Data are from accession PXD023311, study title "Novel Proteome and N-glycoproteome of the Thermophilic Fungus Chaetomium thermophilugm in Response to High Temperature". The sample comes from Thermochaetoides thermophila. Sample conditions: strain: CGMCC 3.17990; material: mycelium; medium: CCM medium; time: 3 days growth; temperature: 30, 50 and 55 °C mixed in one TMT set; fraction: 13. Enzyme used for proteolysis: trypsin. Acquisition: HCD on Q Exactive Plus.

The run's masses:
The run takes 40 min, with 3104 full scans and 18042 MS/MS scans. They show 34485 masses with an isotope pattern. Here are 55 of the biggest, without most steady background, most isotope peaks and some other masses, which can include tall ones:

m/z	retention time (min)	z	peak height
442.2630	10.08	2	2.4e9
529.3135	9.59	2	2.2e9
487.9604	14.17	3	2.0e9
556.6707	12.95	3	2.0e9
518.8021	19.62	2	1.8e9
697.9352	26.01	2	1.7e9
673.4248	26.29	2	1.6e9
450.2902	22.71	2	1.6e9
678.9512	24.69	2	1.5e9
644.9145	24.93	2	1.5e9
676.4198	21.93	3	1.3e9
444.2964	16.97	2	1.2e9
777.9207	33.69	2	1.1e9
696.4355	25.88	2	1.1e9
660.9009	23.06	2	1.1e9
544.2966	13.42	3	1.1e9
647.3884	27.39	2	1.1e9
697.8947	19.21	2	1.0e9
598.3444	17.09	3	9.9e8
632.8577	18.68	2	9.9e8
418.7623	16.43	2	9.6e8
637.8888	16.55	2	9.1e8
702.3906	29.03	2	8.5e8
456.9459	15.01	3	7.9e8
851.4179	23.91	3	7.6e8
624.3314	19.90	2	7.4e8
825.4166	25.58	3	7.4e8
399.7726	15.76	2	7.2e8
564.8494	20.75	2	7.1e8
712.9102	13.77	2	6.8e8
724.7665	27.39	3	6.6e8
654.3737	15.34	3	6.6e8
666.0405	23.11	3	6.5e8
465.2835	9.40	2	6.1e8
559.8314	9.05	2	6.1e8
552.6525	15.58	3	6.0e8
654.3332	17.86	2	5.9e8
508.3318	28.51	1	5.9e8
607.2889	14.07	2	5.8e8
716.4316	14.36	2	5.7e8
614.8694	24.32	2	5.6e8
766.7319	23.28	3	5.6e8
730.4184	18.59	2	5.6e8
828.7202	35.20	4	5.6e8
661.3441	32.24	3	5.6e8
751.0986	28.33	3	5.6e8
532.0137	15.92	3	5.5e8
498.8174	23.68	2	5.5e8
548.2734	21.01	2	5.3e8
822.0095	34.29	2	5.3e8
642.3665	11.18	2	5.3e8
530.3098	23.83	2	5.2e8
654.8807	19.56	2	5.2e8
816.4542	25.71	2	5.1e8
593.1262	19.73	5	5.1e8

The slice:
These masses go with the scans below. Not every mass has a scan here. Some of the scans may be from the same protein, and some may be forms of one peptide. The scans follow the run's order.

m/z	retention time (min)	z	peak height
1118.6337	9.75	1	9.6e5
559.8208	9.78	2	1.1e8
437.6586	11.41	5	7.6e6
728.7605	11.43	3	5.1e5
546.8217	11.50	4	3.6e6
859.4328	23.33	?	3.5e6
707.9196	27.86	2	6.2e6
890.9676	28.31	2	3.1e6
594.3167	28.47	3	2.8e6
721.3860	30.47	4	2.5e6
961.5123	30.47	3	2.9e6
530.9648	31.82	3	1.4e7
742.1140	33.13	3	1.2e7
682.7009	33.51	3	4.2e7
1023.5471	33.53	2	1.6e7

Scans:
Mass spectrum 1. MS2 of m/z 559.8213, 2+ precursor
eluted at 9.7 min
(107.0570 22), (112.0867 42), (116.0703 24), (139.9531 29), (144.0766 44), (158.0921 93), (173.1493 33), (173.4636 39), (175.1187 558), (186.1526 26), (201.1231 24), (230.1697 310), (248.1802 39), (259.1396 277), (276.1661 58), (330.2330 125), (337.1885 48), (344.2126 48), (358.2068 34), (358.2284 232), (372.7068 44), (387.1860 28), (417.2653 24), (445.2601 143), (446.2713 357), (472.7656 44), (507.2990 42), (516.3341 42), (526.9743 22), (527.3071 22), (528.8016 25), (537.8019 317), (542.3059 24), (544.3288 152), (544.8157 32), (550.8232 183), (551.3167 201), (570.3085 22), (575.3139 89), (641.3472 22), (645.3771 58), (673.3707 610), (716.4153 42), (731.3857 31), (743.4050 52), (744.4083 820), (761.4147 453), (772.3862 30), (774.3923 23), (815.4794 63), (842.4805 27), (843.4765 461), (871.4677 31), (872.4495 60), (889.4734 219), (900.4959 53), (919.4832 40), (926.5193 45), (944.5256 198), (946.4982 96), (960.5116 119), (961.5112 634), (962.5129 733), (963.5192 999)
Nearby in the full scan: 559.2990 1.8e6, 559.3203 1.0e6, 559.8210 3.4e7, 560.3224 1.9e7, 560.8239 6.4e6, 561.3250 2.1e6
Fragment matches: 112.0867 = imm. R-NH3 | 158.0921 = y1-NH3 | 175.1187 = y1 | 201.1231 = int. VT | 230.1697 = intact tag | 259.1396 = y2-NH3 | 276.1661 = y2 | 330.2330 = a1 | 358.2068 = y3-NH3 | 358.2284 = b1 | 387.1860 = int. SVEA | 417.2653 = a2 | 445.2601 = b2 | 446.2713 = y4 | 516.3341 = a3 | 527.3071 = b3-NH3 | 544.3288 = b3 | 575.3139 = y5 | 645.3771 = a4 | 673.3707 = b4 | 716.4153 = a5 | 743.4050 = y7-H2O | 744.4083 = b5 | 761.4147 = y7 | 815.4794 = a6 | 843.4765 = b6 | 926.5193 = b7-H2O | 944.5256 = b7
Assignment: [TMT6plex]-QSVEAVTR
Reliability: 0.99
Protein: NADH-ubiquinone oxidoreductase-like protein (CTHT_0029890, G0S8H4, Chaetomium thermophilum)

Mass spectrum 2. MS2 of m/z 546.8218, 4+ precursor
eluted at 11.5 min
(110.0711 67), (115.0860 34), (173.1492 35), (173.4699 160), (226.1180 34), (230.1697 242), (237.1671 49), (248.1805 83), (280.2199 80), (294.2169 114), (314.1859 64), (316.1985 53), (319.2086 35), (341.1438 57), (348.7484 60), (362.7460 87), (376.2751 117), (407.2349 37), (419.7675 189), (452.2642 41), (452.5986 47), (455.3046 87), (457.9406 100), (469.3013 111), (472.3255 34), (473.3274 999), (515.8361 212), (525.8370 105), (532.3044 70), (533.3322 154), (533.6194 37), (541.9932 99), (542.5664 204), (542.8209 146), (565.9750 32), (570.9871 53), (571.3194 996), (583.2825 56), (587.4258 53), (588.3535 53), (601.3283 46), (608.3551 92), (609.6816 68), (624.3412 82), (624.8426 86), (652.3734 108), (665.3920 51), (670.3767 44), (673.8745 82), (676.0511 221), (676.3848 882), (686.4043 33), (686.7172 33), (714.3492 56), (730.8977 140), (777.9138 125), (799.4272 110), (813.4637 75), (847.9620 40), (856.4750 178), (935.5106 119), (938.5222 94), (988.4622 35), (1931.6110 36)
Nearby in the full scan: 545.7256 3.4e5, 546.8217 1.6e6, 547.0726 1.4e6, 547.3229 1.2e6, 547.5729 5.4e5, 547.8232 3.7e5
Fragment matches: 110.0711 = imm. H | 226.1180 = int. PQ | 230.1697 = intact tag | 237.1671 = y2^2+ | 294.2169 = b1^2+ | 341.1438 = int. PQD | 362.7460 = b2^2+ | 376.2751 = y1 | 407.2349 = y5^2+ | 419.7675 = b3^2+ | 457.9406 = b7^3+ | 469.3013 = b4^2+ | 473.3274 = y2 | 542.5664 = parent-NH3^4+ | 542.8209 = parent-NH3^4+ isotope | 571.3194 = b10^3+ | 587.4258 = b1 | 588.3535 = y3 | 608.3551 = b6^2+ | 624.3412 = y8^2+ | 624.8426 = y8^2+ isotope | 673.8745 = y9^2+ | 686.4043 = b7^2+ | 730.8977 = y10^2+ | 799.4272 = y11^2+ | 813.4637 = y5 | 847.9620 = b10-NH3^2+ | 856.4750 = b10^2+
Assignment: [TMT6plex]-K[TMT6plex]HNVFMRPQDPK[TMT6plex]
Reliability: 0.99
Protein: hydroxyacylglutathione hydrolase (CTHT_0066070, G0SGE8, Chaetomium thermophilum)

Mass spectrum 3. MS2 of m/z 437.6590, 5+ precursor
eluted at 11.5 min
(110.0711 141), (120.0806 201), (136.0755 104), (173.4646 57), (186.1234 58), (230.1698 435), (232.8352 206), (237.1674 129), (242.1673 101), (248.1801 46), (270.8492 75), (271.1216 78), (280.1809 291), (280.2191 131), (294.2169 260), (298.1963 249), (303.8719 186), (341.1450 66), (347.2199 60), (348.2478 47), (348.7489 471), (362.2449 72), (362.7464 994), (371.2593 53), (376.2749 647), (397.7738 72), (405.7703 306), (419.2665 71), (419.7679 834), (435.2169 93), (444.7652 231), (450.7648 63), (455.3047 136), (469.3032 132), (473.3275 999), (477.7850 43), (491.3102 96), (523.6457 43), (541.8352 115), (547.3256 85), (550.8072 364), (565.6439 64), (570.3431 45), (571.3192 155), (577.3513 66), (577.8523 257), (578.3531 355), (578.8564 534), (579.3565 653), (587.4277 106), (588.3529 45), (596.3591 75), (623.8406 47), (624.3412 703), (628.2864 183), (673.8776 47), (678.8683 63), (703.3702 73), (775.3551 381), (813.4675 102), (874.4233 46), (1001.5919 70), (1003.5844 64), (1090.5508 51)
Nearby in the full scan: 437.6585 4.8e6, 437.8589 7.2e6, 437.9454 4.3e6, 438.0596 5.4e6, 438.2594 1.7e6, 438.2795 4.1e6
Same neutral mass as scan 2, in a different charge state and at about the same time. Shared peaks include that scan's b10^3+, y1, y2, y2^2+, y3, y5, y8^2+ and y9^2+.
Fragment matches: 110.0711 = imm. H | 120.0806 = imm. F | 230.1698 = intact tag | 237.1674 = y2^2+ | 242.1673 = b2^3+ | 280.1809 = b3^3+ | 294.2169 = b1^2+ | 341.1450 = int. PQD | 362.7464 = b2^2+ | 376.2749 = y1 | 419.7679 = b3^2+ | 435.2169 = int. FMR | 469.3032 = b4^2+ | 473.3275 = y2 | 550.8072 = y7^2+ | 570.3431 = y3-H2O | 571.3192 = b10^3+ | 587.4277 = b1 | 588.3529 = y3 | 624.3412 = y8^2+ | 673.8776 = y9^2+ | 813.4675 = y5
Assignment: [TMT6plex]-K[TMT6plex]HNVFMRPQDPK[TMT6plex]
Reliability: 0.99
Protein: hydroxyacylglutathione hydrolase (CTHT_0066070, G0SGE8, Chaetomium thermophilum)

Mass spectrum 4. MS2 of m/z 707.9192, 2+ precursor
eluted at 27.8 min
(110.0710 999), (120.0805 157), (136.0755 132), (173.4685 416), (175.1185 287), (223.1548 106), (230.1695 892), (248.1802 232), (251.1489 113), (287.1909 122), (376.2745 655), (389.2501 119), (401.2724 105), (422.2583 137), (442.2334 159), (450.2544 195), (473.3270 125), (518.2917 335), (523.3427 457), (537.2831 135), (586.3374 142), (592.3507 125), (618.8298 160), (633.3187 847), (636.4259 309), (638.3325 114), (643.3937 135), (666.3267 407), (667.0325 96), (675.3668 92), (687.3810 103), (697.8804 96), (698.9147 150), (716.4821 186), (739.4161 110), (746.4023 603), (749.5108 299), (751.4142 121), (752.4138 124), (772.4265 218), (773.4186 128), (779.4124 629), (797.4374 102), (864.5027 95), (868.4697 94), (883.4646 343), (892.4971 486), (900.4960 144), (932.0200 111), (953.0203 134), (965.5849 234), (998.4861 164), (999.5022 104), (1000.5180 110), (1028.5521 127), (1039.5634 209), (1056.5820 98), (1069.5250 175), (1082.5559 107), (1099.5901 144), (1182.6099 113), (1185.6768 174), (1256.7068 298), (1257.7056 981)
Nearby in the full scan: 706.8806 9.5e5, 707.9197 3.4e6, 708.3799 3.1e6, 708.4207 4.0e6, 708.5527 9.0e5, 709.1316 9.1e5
Fragment matches: 120.0805 = imm. F | 136.0755 = imm. Y | 230.1695 = intact tag | 287.1909 = b1 | 376.2745 = y1 | 422.2583 = a2 | 450.2544 = b2 | 523.3427 = y2 | 537.2831 = b3 | 636.4259 = y3 | 638.3325 = a4 | 666.3267 = b4 | 698.9147 = parent-H2O^2+ | 749.5108 = y4 | 751.4142 = a5 | 779.4124 = b5 | 864.5027 = a6 | 892.4971 = b6 | 965.5849 = y6 | 1039.5634 = b7
Assignment: [TMT6plex]-GYSELIFK[TMT6plex]
Reliability: 0.99
Protein: Oxidoreductase-like protein (CTHT_0019130, G0S300, Chaetomium thermophilum)

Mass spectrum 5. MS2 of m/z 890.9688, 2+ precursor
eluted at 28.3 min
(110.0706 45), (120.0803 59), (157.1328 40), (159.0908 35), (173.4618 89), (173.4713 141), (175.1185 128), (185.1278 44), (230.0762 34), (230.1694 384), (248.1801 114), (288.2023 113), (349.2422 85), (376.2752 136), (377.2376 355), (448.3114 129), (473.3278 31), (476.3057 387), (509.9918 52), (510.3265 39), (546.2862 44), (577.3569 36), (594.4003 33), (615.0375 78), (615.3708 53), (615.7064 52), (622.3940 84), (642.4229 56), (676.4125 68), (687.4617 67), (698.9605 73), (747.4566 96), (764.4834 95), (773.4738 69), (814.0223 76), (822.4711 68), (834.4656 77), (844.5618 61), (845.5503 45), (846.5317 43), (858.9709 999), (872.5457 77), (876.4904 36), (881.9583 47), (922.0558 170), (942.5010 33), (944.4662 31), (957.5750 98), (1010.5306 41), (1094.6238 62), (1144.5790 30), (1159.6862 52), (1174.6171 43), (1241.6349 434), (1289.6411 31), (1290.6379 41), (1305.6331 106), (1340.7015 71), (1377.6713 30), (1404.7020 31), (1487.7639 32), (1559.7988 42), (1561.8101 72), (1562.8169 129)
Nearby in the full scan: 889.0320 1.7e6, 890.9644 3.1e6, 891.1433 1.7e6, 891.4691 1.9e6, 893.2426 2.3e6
Fragment matches: 120.0803 = imm. F | 175.1185 = y1 | 230.1694 = intact tag | 288.2023 = y2 | 349.2422 = a1 | 377.2376 = b1 | 448.3114 = a2 | 476.3057 = b2 | 546.2862 = y4 | 773.4738 = b5 | 858.9709 = parent-CH4SO^2+ | 872.5457 = b6 | 881.9583 = parent-H2O^2+ | 944.4662 = y8-CH4SO | 1144.5790 = y10-CH4SO | 1241.6349 = y11-CH4SO | 1305.6331 = y11 | 1340.7015 = y12-CH4SO | 1404.7020 = y12
Assignment: [TMT6plex]-FVPSLVM[Oxidation]SEEEIR
Reliability: 0.99
Protein: acetylornithine transaminase (CTHT_0015760, G0S227, Chaetomium thermophilum)

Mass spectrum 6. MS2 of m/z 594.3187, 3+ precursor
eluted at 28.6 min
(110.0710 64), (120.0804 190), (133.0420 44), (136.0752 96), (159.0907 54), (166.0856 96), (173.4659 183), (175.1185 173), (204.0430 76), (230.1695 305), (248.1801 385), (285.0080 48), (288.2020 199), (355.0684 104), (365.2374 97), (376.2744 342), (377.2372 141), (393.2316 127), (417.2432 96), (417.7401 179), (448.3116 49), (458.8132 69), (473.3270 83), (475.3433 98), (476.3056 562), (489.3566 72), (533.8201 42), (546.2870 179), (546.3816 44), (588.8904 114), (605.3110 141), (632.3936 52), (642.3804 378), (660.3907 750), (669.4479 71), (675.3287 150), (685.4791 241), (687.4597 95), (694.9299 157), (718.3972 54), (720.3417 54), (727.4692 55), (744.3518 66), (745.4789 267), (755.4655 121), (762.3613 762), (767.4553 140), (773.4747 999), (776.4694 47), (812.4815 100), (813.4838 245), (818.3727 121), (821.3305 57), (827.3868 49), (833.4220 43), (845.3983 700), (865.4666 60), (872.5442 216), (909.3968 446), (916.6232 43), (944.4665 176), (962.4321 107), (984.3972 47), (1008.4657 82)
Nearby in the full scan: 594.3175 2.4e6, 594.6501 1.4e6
Same neutral mass as scan 5, in a different charge state and at about the same time. Shared peaks include that scan's b1, b2, b5, b6, y1, y2 and y4.
Fragment matches: 120.0804 = imm. F | 175.1185 = y1 | 230.1695 = intact tag | 288.2020 = y2 | 377.2372 = b1 | 417.2432 = y3 | 448.3116 = a2 | 476.3056 = b2 | 546.2870 = y4 | 632.3936 = a4 | 642.3804 = b4-H2O | 660.3907 = b4 | 675.3287 = y5 | 744.3518 = y6-H2O | 745.4789 = a5 | 755.4655 = b5-H2O | 762.3613 = y6 | 773.4747 = b5 | 845.3983 = y7-CH4SO | 872.5442 = b6 | 909.3968 = y7 | 944.4665 = y8-CH4SO | 1008.4657 = y8
Assignment: [TMT6plex]-FVPSLVM[Oxidation]SEEEIR
Reliability: 0.90
Protein: acetylornithine transaminase (CTHT_0015760, G0S227, Chaetomium thermophilum)

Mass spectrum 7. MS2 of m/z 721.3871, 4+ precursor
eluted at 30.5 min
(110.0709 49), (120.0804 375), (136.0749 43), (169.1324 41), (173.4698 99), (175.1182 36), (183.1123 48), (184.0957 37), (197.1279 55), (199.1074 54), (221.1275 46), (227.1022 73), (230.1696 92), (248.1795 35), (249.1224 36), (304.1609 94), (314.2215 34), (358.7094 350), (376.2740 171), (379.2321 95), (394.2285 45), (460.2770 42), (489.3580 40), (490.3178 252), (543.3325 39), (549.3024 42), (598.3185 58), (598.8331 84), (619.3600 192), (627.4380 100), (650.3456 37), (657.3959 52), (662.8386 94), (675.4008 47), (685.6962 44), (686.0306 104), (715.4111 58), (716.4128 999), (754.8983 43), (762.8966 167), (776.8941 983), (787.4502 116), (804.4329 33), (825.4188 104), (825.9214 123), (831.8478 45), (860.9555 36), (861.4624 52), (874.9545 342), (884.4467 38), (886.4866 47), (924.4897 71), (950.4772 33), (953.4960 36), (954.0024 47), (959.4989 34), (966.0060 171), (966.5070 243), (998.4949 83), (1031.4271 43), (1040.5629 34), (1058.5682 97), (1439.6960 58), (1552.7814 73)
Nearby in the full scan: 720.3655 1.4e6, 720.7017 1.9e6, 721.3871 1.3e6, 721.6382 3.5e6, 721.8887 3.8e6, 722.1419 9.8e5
Fragment matches: 110.0709 = imm. H | 120.0804 = imm. F | 169.1324 = int. PV-CO | 197.1279 = int. PV | 199.1074 = int. PE-CO | 221.1275 = int. TF-CO | 227.1022 = int. PE | 230.1696 = intact tag | 249.1224 = int. TF | 358.7094 = y4^2+ | 376.2740 = y1 | 394.2285 = y5^2+ | 490.3178 = y2 | 543.3325 = b3 | 598.3185 = b8^2+ | 619.3600 = y3 | 662.8386 = b9^2+ | 716.4128 = y4 | 776.8941 = b11^2+ | 787.4502 = y5 | 825.4188 = b12^2+ | 825.9214 = b12^2+ isotope | 874.9545 = b13^2+ | 924.4897 = b14^2+ | 954.0024 = y15-NH3^2+ | 959.4989 = b6 | 966.0060 = b15-H2O^2+ | 966.5070 = b15-H2O^2+ isotope | 1040.5629 = b7-H2O | 1058.5682 = b7 | 1439.6960 = b10 | 1552.7814 = b11
Assignment: [TMT6plex]-VVDEWTVHEDIPVVTFAPENK[TMT6plex]
Reliability: 0.99
Protein: Oxidoreductase-like protein (CTHT_0019130, G0S300, Chaetomium thermophilum)

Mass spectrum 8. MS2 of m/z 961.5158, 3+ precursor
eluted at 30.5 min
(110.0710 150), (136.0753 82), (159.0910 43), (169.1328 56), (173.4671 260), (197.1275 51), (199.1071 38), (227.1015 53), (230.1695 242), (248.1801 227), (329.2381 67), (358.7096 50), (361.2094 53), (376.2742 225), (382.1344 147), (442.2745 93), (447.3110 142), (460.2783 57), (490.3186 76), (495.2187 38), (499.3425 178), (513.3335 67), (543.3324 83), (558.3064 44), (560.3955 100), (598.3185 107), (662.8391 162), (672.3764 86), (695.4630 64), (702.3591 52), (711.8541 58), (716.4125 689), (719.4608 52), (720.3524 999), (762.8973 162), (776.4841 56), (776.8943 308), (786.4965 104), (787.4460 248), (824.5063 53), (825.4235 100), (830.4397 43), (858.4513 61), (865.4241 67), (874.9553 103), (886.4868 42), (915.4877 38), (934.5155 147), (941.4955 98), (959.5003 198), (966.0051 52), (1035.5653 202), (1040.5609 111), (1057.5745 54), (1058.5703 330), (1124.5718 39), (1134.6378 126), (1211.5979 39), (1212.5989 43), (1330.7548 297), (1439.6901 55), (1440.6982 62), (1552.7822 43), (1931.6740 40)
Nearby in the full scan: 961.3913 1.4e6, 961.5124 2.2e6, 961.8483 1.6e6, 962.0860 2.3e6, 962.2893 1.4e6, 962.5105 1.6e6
Same neutral mass as scan 7, at another charge and at about the same time. The peaks in common include that scan's b11^2+, b12^2+, b13^2+, y1, y2, y4, y4^2+ and y5.
Fragment matches: 110.0710 = imm. H | 159.0910 = imm. W | 169.1328 = int. PV-CO | 197.1275 = int. PV | 199.1071 = int. PE-CO | 227.1015 = int. PE | 230.1695 = intact tag | 329.2381 = b1 | 358.7096 = y4^2+ | 376.2742 = y1 | 382.1344 = int. HED | 490.3186 = y2 | 495.2187 = int. HEDI | 543.3324 = b3 | 598.3185 = b8^2+ | 662.8391 = b9^2+ | 672.3764 = b4 | 716.4125 = y4 | 720.3524 = b10^2+ | 776.8943 = b11^2+ | 787.4460 = y5 | 825.4235 = b12^2+ | 858.4513 = b5 | 874.9553 = b13^2+ | 915.4877 = b14-H2O^2+ | 934.5155 = y6 | 941.4955 = b6-H2O | 959.5003 = b6 | 966.0051 = b15-H2O^2+ | 1035.5653 = y7 | 1040.5609 = b7-H2O | 1058.5703 = b7 | 1134.6378 = y8 | 1330.7548 = y10 | 1439.6901 = b10 | 1440.6982 = b10 isotope | 1552.7822 = b11
Assignment: [TMT6plex]-VVDEWTVHEDIPVVTFAPENK[TMT6plex]
Reliability: 0.99
Protein: Oxidoreductase-like protein (CTHT_0019130, G0S300, Chaetomium thermophilum)

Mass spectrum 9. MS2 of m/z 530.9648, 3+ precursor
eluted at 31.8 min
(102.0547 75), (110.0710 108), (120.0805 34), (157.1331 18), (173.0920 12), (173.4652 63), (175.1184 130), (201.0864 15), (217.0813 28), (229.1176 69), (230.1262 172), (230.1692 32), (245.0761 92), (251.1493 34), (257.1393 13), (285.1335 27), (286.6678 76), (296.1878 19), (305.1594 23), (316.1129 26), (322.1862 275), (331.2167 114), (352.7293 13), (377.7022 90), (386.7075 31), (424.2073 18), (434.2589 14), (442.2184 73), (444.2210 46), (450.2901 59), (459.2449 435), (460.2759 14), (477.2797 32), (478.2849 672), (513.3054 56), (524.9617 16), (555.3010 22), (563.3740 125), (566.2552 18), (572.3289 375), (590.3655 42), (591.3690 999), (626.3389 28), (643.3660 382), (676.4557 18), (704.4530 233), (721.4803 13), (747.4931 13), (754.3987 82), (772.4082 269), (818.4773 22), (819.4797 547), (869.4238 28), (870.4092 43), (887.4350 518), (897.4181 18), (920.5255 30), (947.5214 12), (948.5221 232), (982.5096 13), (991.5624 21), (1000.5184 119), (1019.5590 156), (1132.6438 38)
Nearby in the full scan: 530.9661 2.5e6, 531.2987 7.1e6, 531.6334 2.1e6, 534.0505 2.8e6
Fragment matches: 102.0547 = imm. E | 110.0710 = imm. H | 120.0805 = imm. F | 173.0920 = int. EA-CO | 175.1184 = y1 | 201.0864 = int. EA | 217.0813 = int. DE-CO | 229.1176 = int. LD | 230.1262 = y3^2+ | 230.1692 = intact tag | 245.0761 = int. DE | 251.1493 = int. LH | 257.1393 = int. HF-CO | 285.1335 = int. HF | 286.6678 = y4^2+ | 305.1594 = y2-NH3 | 316.1129 = int. DEA | 322.1862 = y2 | 331.2167 = b1 | 377.7022 = y6-H2O^2+ | 386.7075 = y6^2+ | 442.2184 = y3-NH3 | 444.2210 = y7^2+ | 450.2901 = a2 | 459.2449 = y3 | 460.2759 = b2-H2O | 478.2849 = b2 | 524.9617 = parent-H2O^3+ | 555.3010 = y4-NH3 | 563.3740 = a3 | 572.3289 = y4 | 591.3690 = b3 | 626.3389 = y5-NH3 | 643.3660 = y5 | 676.4557 = a4 | 704.4530 = b4 | 754.3987 = y6-H2O | 772.4082 = y6 | 819.4797 = b5 | 869.4238 = y7-H2O | 870.4092 = y7-NH3 | 887.4350 = y7 | 920.5255 = a6 | 948.5221 = b6 | 982.5096 = y8-H2O | 991.5624 = a7 | 1000.5184 = y8 | 1019.5590 = b7 | 1132.6438 = b8
Assignment: [TMT6plex]-TFLLDEALHFR
Reliability: 0.99
Protein: Oxidoreductase-like protein (CTHT_0019130, G0S300, Chaetomium thermophilum)

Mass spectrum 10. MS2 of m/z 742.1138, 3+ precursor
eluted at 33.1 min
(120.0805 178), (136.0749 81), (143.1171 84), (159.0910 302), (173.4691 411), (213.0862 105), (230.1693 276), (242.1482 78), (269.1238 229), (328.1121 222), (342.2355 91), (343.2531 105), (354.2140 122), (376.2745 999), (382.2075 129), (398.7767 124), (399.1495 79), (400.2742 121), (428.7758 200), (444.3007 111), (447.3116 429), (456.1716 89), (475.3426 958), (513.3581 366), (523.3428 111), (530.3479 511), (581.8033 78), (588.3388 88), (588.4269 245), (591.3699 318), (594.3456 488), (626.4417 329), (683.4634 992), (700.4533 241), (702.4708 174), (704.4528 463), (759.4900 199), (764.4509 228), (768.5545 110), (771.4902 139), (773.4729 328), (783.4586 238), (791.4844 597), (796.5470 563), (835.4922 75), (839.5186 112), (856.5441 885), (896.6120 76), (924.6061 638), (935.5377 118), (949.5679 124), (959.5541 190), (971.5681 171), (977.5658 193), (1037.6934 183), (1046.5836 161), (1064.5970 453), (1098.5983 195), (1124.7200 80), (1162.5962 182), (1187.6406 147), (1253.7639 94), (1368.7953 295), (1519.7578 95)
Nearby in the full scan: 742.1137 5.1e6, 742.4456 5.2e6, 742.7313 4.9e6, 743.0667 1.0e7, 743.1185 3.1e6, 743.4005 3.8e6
Fragment matches: 213.0862 = int. DP | 230.1693 = intact tag | 242.1482 = int. LQ | 269.1238 = int. PGN | 376.2745 = y1 | 382.2075 = int. PGNI | 399.1495 = int. EDPG | 400.2742 = b2 | 428.7758 = y6^2+ | 475.3426 = y2 | 513.3581 = b3 | 588.4269 = y3 | 626.4417 = b4 | 683.4634 = b5 | 702.4708 = y4 | 759.4900 = y5 | 768.5545 = a6 | 796.5470 = b6 | 839.5186 = y6-NH3 | 856.5441 = y6 | 896.6120 = a7 | 924.6061 = b7 | 971.5681 = y7 | 1037.6934 = b8 | 1124.7200 = b9 | 1187.6406 = y9 | 1253.7639 = b10 | 1368.7953 = b11
Assignment: [TMT6plex]-GLILGLQLSEDPGNIVK[TMT6plex]
Reliability: 0.99
Protein: acetylornithine transaminase (CTHT_0015760, G0S227, Chaetomium thermophilum)
Apparently also in the isolation window: [TMT6plex]-ITFLSWSPDDAGIM[Oxidation]AK[TMT6plex], 3+, precursor 742.73. Ions: 444.3007 = b2 | 447.3116 = y2 | 591.3699 = b3 | 594.3456 = y3 | 704.4528 = b4 | 764.4509 = y5 | 791.4844 = b5 | 835.4922 = y6 | 977.5658 = b6 | 1064.5970 = b7 | 1162.5962 = y9 | 1519.7578 = b12

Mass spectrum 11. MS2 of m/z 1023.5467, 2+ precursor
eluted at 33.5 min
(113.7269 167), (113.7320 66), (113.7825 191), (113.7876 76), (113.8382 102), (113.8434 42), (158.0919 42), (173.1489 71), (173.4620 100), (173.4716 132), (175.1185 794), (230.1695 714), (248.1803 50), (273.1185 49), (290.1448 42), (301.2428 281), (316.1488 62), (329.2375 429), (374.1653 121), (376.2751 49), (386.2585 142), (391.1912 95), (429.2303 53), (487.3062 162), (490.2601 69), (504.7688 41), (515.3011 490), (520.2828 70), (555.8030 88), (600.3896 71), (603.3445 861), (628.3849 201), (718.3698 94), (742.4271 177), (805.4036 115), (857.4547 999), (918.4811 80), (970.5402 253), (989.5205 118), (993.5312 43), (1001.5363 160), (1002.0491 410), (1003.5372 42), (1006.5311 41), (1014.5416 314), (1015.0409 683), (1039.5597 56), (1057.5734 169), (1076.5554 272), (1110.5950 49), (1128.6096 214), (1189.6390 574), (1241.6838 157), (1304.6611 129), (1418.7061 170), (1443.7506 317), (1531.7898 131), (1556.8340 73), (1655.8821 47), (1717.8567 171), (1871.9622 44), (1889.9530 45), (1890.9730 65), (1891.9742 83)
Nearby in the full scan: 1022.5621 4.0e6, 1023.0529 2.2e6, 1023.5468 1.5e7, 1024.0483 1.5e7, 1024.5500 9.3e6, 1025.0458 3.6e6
Fragment matches: 158.0919 = y1-NH3 | 175.1185 = y1 | 230.1695 = intact tag | 273.1185 = y2-NH3 | 290.1448 = y2 | 301.2428 = a1 | 316.1488 = int. DIS | 329.2375 = b1 | 374.1653 = y3-NH3 | 386.2585 = b2 | 391.1912 = y3 | 429.2303 = int. LSDL | 487.3062 = a3 | 490.2601 = y4 | 515.3011 = b3 | 600.3896 = a4 | 603.3445 = y5 | 628.3849 = b4 | 718.3698 = y6 | 742.4271 = b5 | 805.4036 = y7 | 857.4547 = b6 | 918.4811 = y8 | 970.5402 = b7 | 989.5205 = y9 | 1014.5416 = parent-H2O^2+ | 1015.0409 = parent-NH3^2+ | 1039.5597 = b8-H2O | 1057.5734 = b8 | 1076.5554 = y10 | 1110.5950 = b9-H2O | 1128.6096 = b9 | 1189.6390 = y11 | 1241.6838 = b10 | 1304.6611 = y12 | 1418.7061 = y13 | 1443.7506 = b12 | 1531.7898 = y14 | 1556.8340 = b13 | 1717.8567 = y16 | 1871.9622 = b16
Assignment: [TMT6plex]-VGELNDISALSDLVTDR
Reliability: 0.99
Protein: acetylornithine transaminase (CTHT_0015760, G0S227, Chaetomium thermophilum)

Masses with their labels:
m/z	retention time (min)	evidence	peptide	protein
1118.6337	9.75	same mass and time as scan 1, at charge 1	[TMT6plex]-QSVEAVTR	NADH-ubiquinone oxidoreductase-like protein (G0S8H4)
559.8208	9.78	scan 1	[TMT6plex]-QSVEAVTR	NADH-ubiquinone oxidoreductase-like protein (G0S8H4)
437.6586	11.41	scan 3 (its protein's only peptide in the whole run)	[TMT6plex]-K[TMT6plex]HNVFMRPQDPK[TMT6plex]	hydroxyacylglutathione hydrolase (G0SGE8) (rests on one peptide)
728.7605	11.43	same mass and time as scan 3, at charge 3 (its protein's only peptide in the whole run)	[TMT6plex]-K[TMT6plex]HNVFMRPQDPK[TMT6plex]	hydroxyacylglutathione hydrolase (G0SGE8) (rests on one peptide)
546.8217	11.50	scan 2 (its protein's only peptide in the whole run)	[TMT6plex]-K[TMT6plex]HNVFMRPQDPK[TMT6plex]	hydroxyacylglutathione hydrolase (G0SGE8) (rests on one peptide)
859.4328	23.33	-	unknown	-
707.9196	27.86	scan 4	[TMT6plex]-GYSELIFK[TMT6plex]	Oxidoreductase-like protein (G0S300)
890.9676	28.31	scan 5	[TMT6plex]-FVPSLVM[Oxidation]SEEEIR	acetylornithine transaminase (G0S227)
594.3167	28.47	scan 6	[TMT6plex]-FVPSLVM[Oxidation]SEEEIR	acetylornithine transaminase (G0S227)
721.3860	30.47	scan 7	[TMT6plex]-VVDEWTVHEDIPVVTFAPENK[TMT6plex]	Oxidoreductase-like protein (G0S300)
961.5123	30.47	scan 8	[TMT6plex]-VVDEWTVHEDIPVVTFAPENK[TMT6plex]	Oxidoreductase-like protein (G0S300)
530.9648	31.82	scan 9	[TMT6plex]-TFLLDEALHFR	Oxidoreductase-like protein (G0S300)
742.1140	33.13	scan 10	[TMT6plex]-GLILGLQLSEDPGNIVK[TMT6plex]	acetylornithine transaminase (G0S227)
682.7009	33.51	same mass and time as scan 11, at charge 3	[TMT6plex]-VGELNDISALSDLVTDR	acetylornithine transaminase (G0S227)
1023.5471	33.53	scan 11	[TMT6plex]-VGELNDISALSDLVTDR	acetylornithine transaminase (G0S227)

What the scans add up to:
- Scans 4, 7, 8 and 9: 3 peptides of Oxidoreductase-like protein (CTHT_0019130, G0S300, Chaetomium thermophilum). These scans cover residues 622-629, 683-693 and 1100-1120 of its 1393 residues.
- Scans 5, 6, 10 and 11: 3 peptides of acetylornithine transaminase (CTHT_0015760, G0S227, Chaetomium thermophilum). These scans cover residues 219-235, 391-407 and 426-438 of its 452 residues.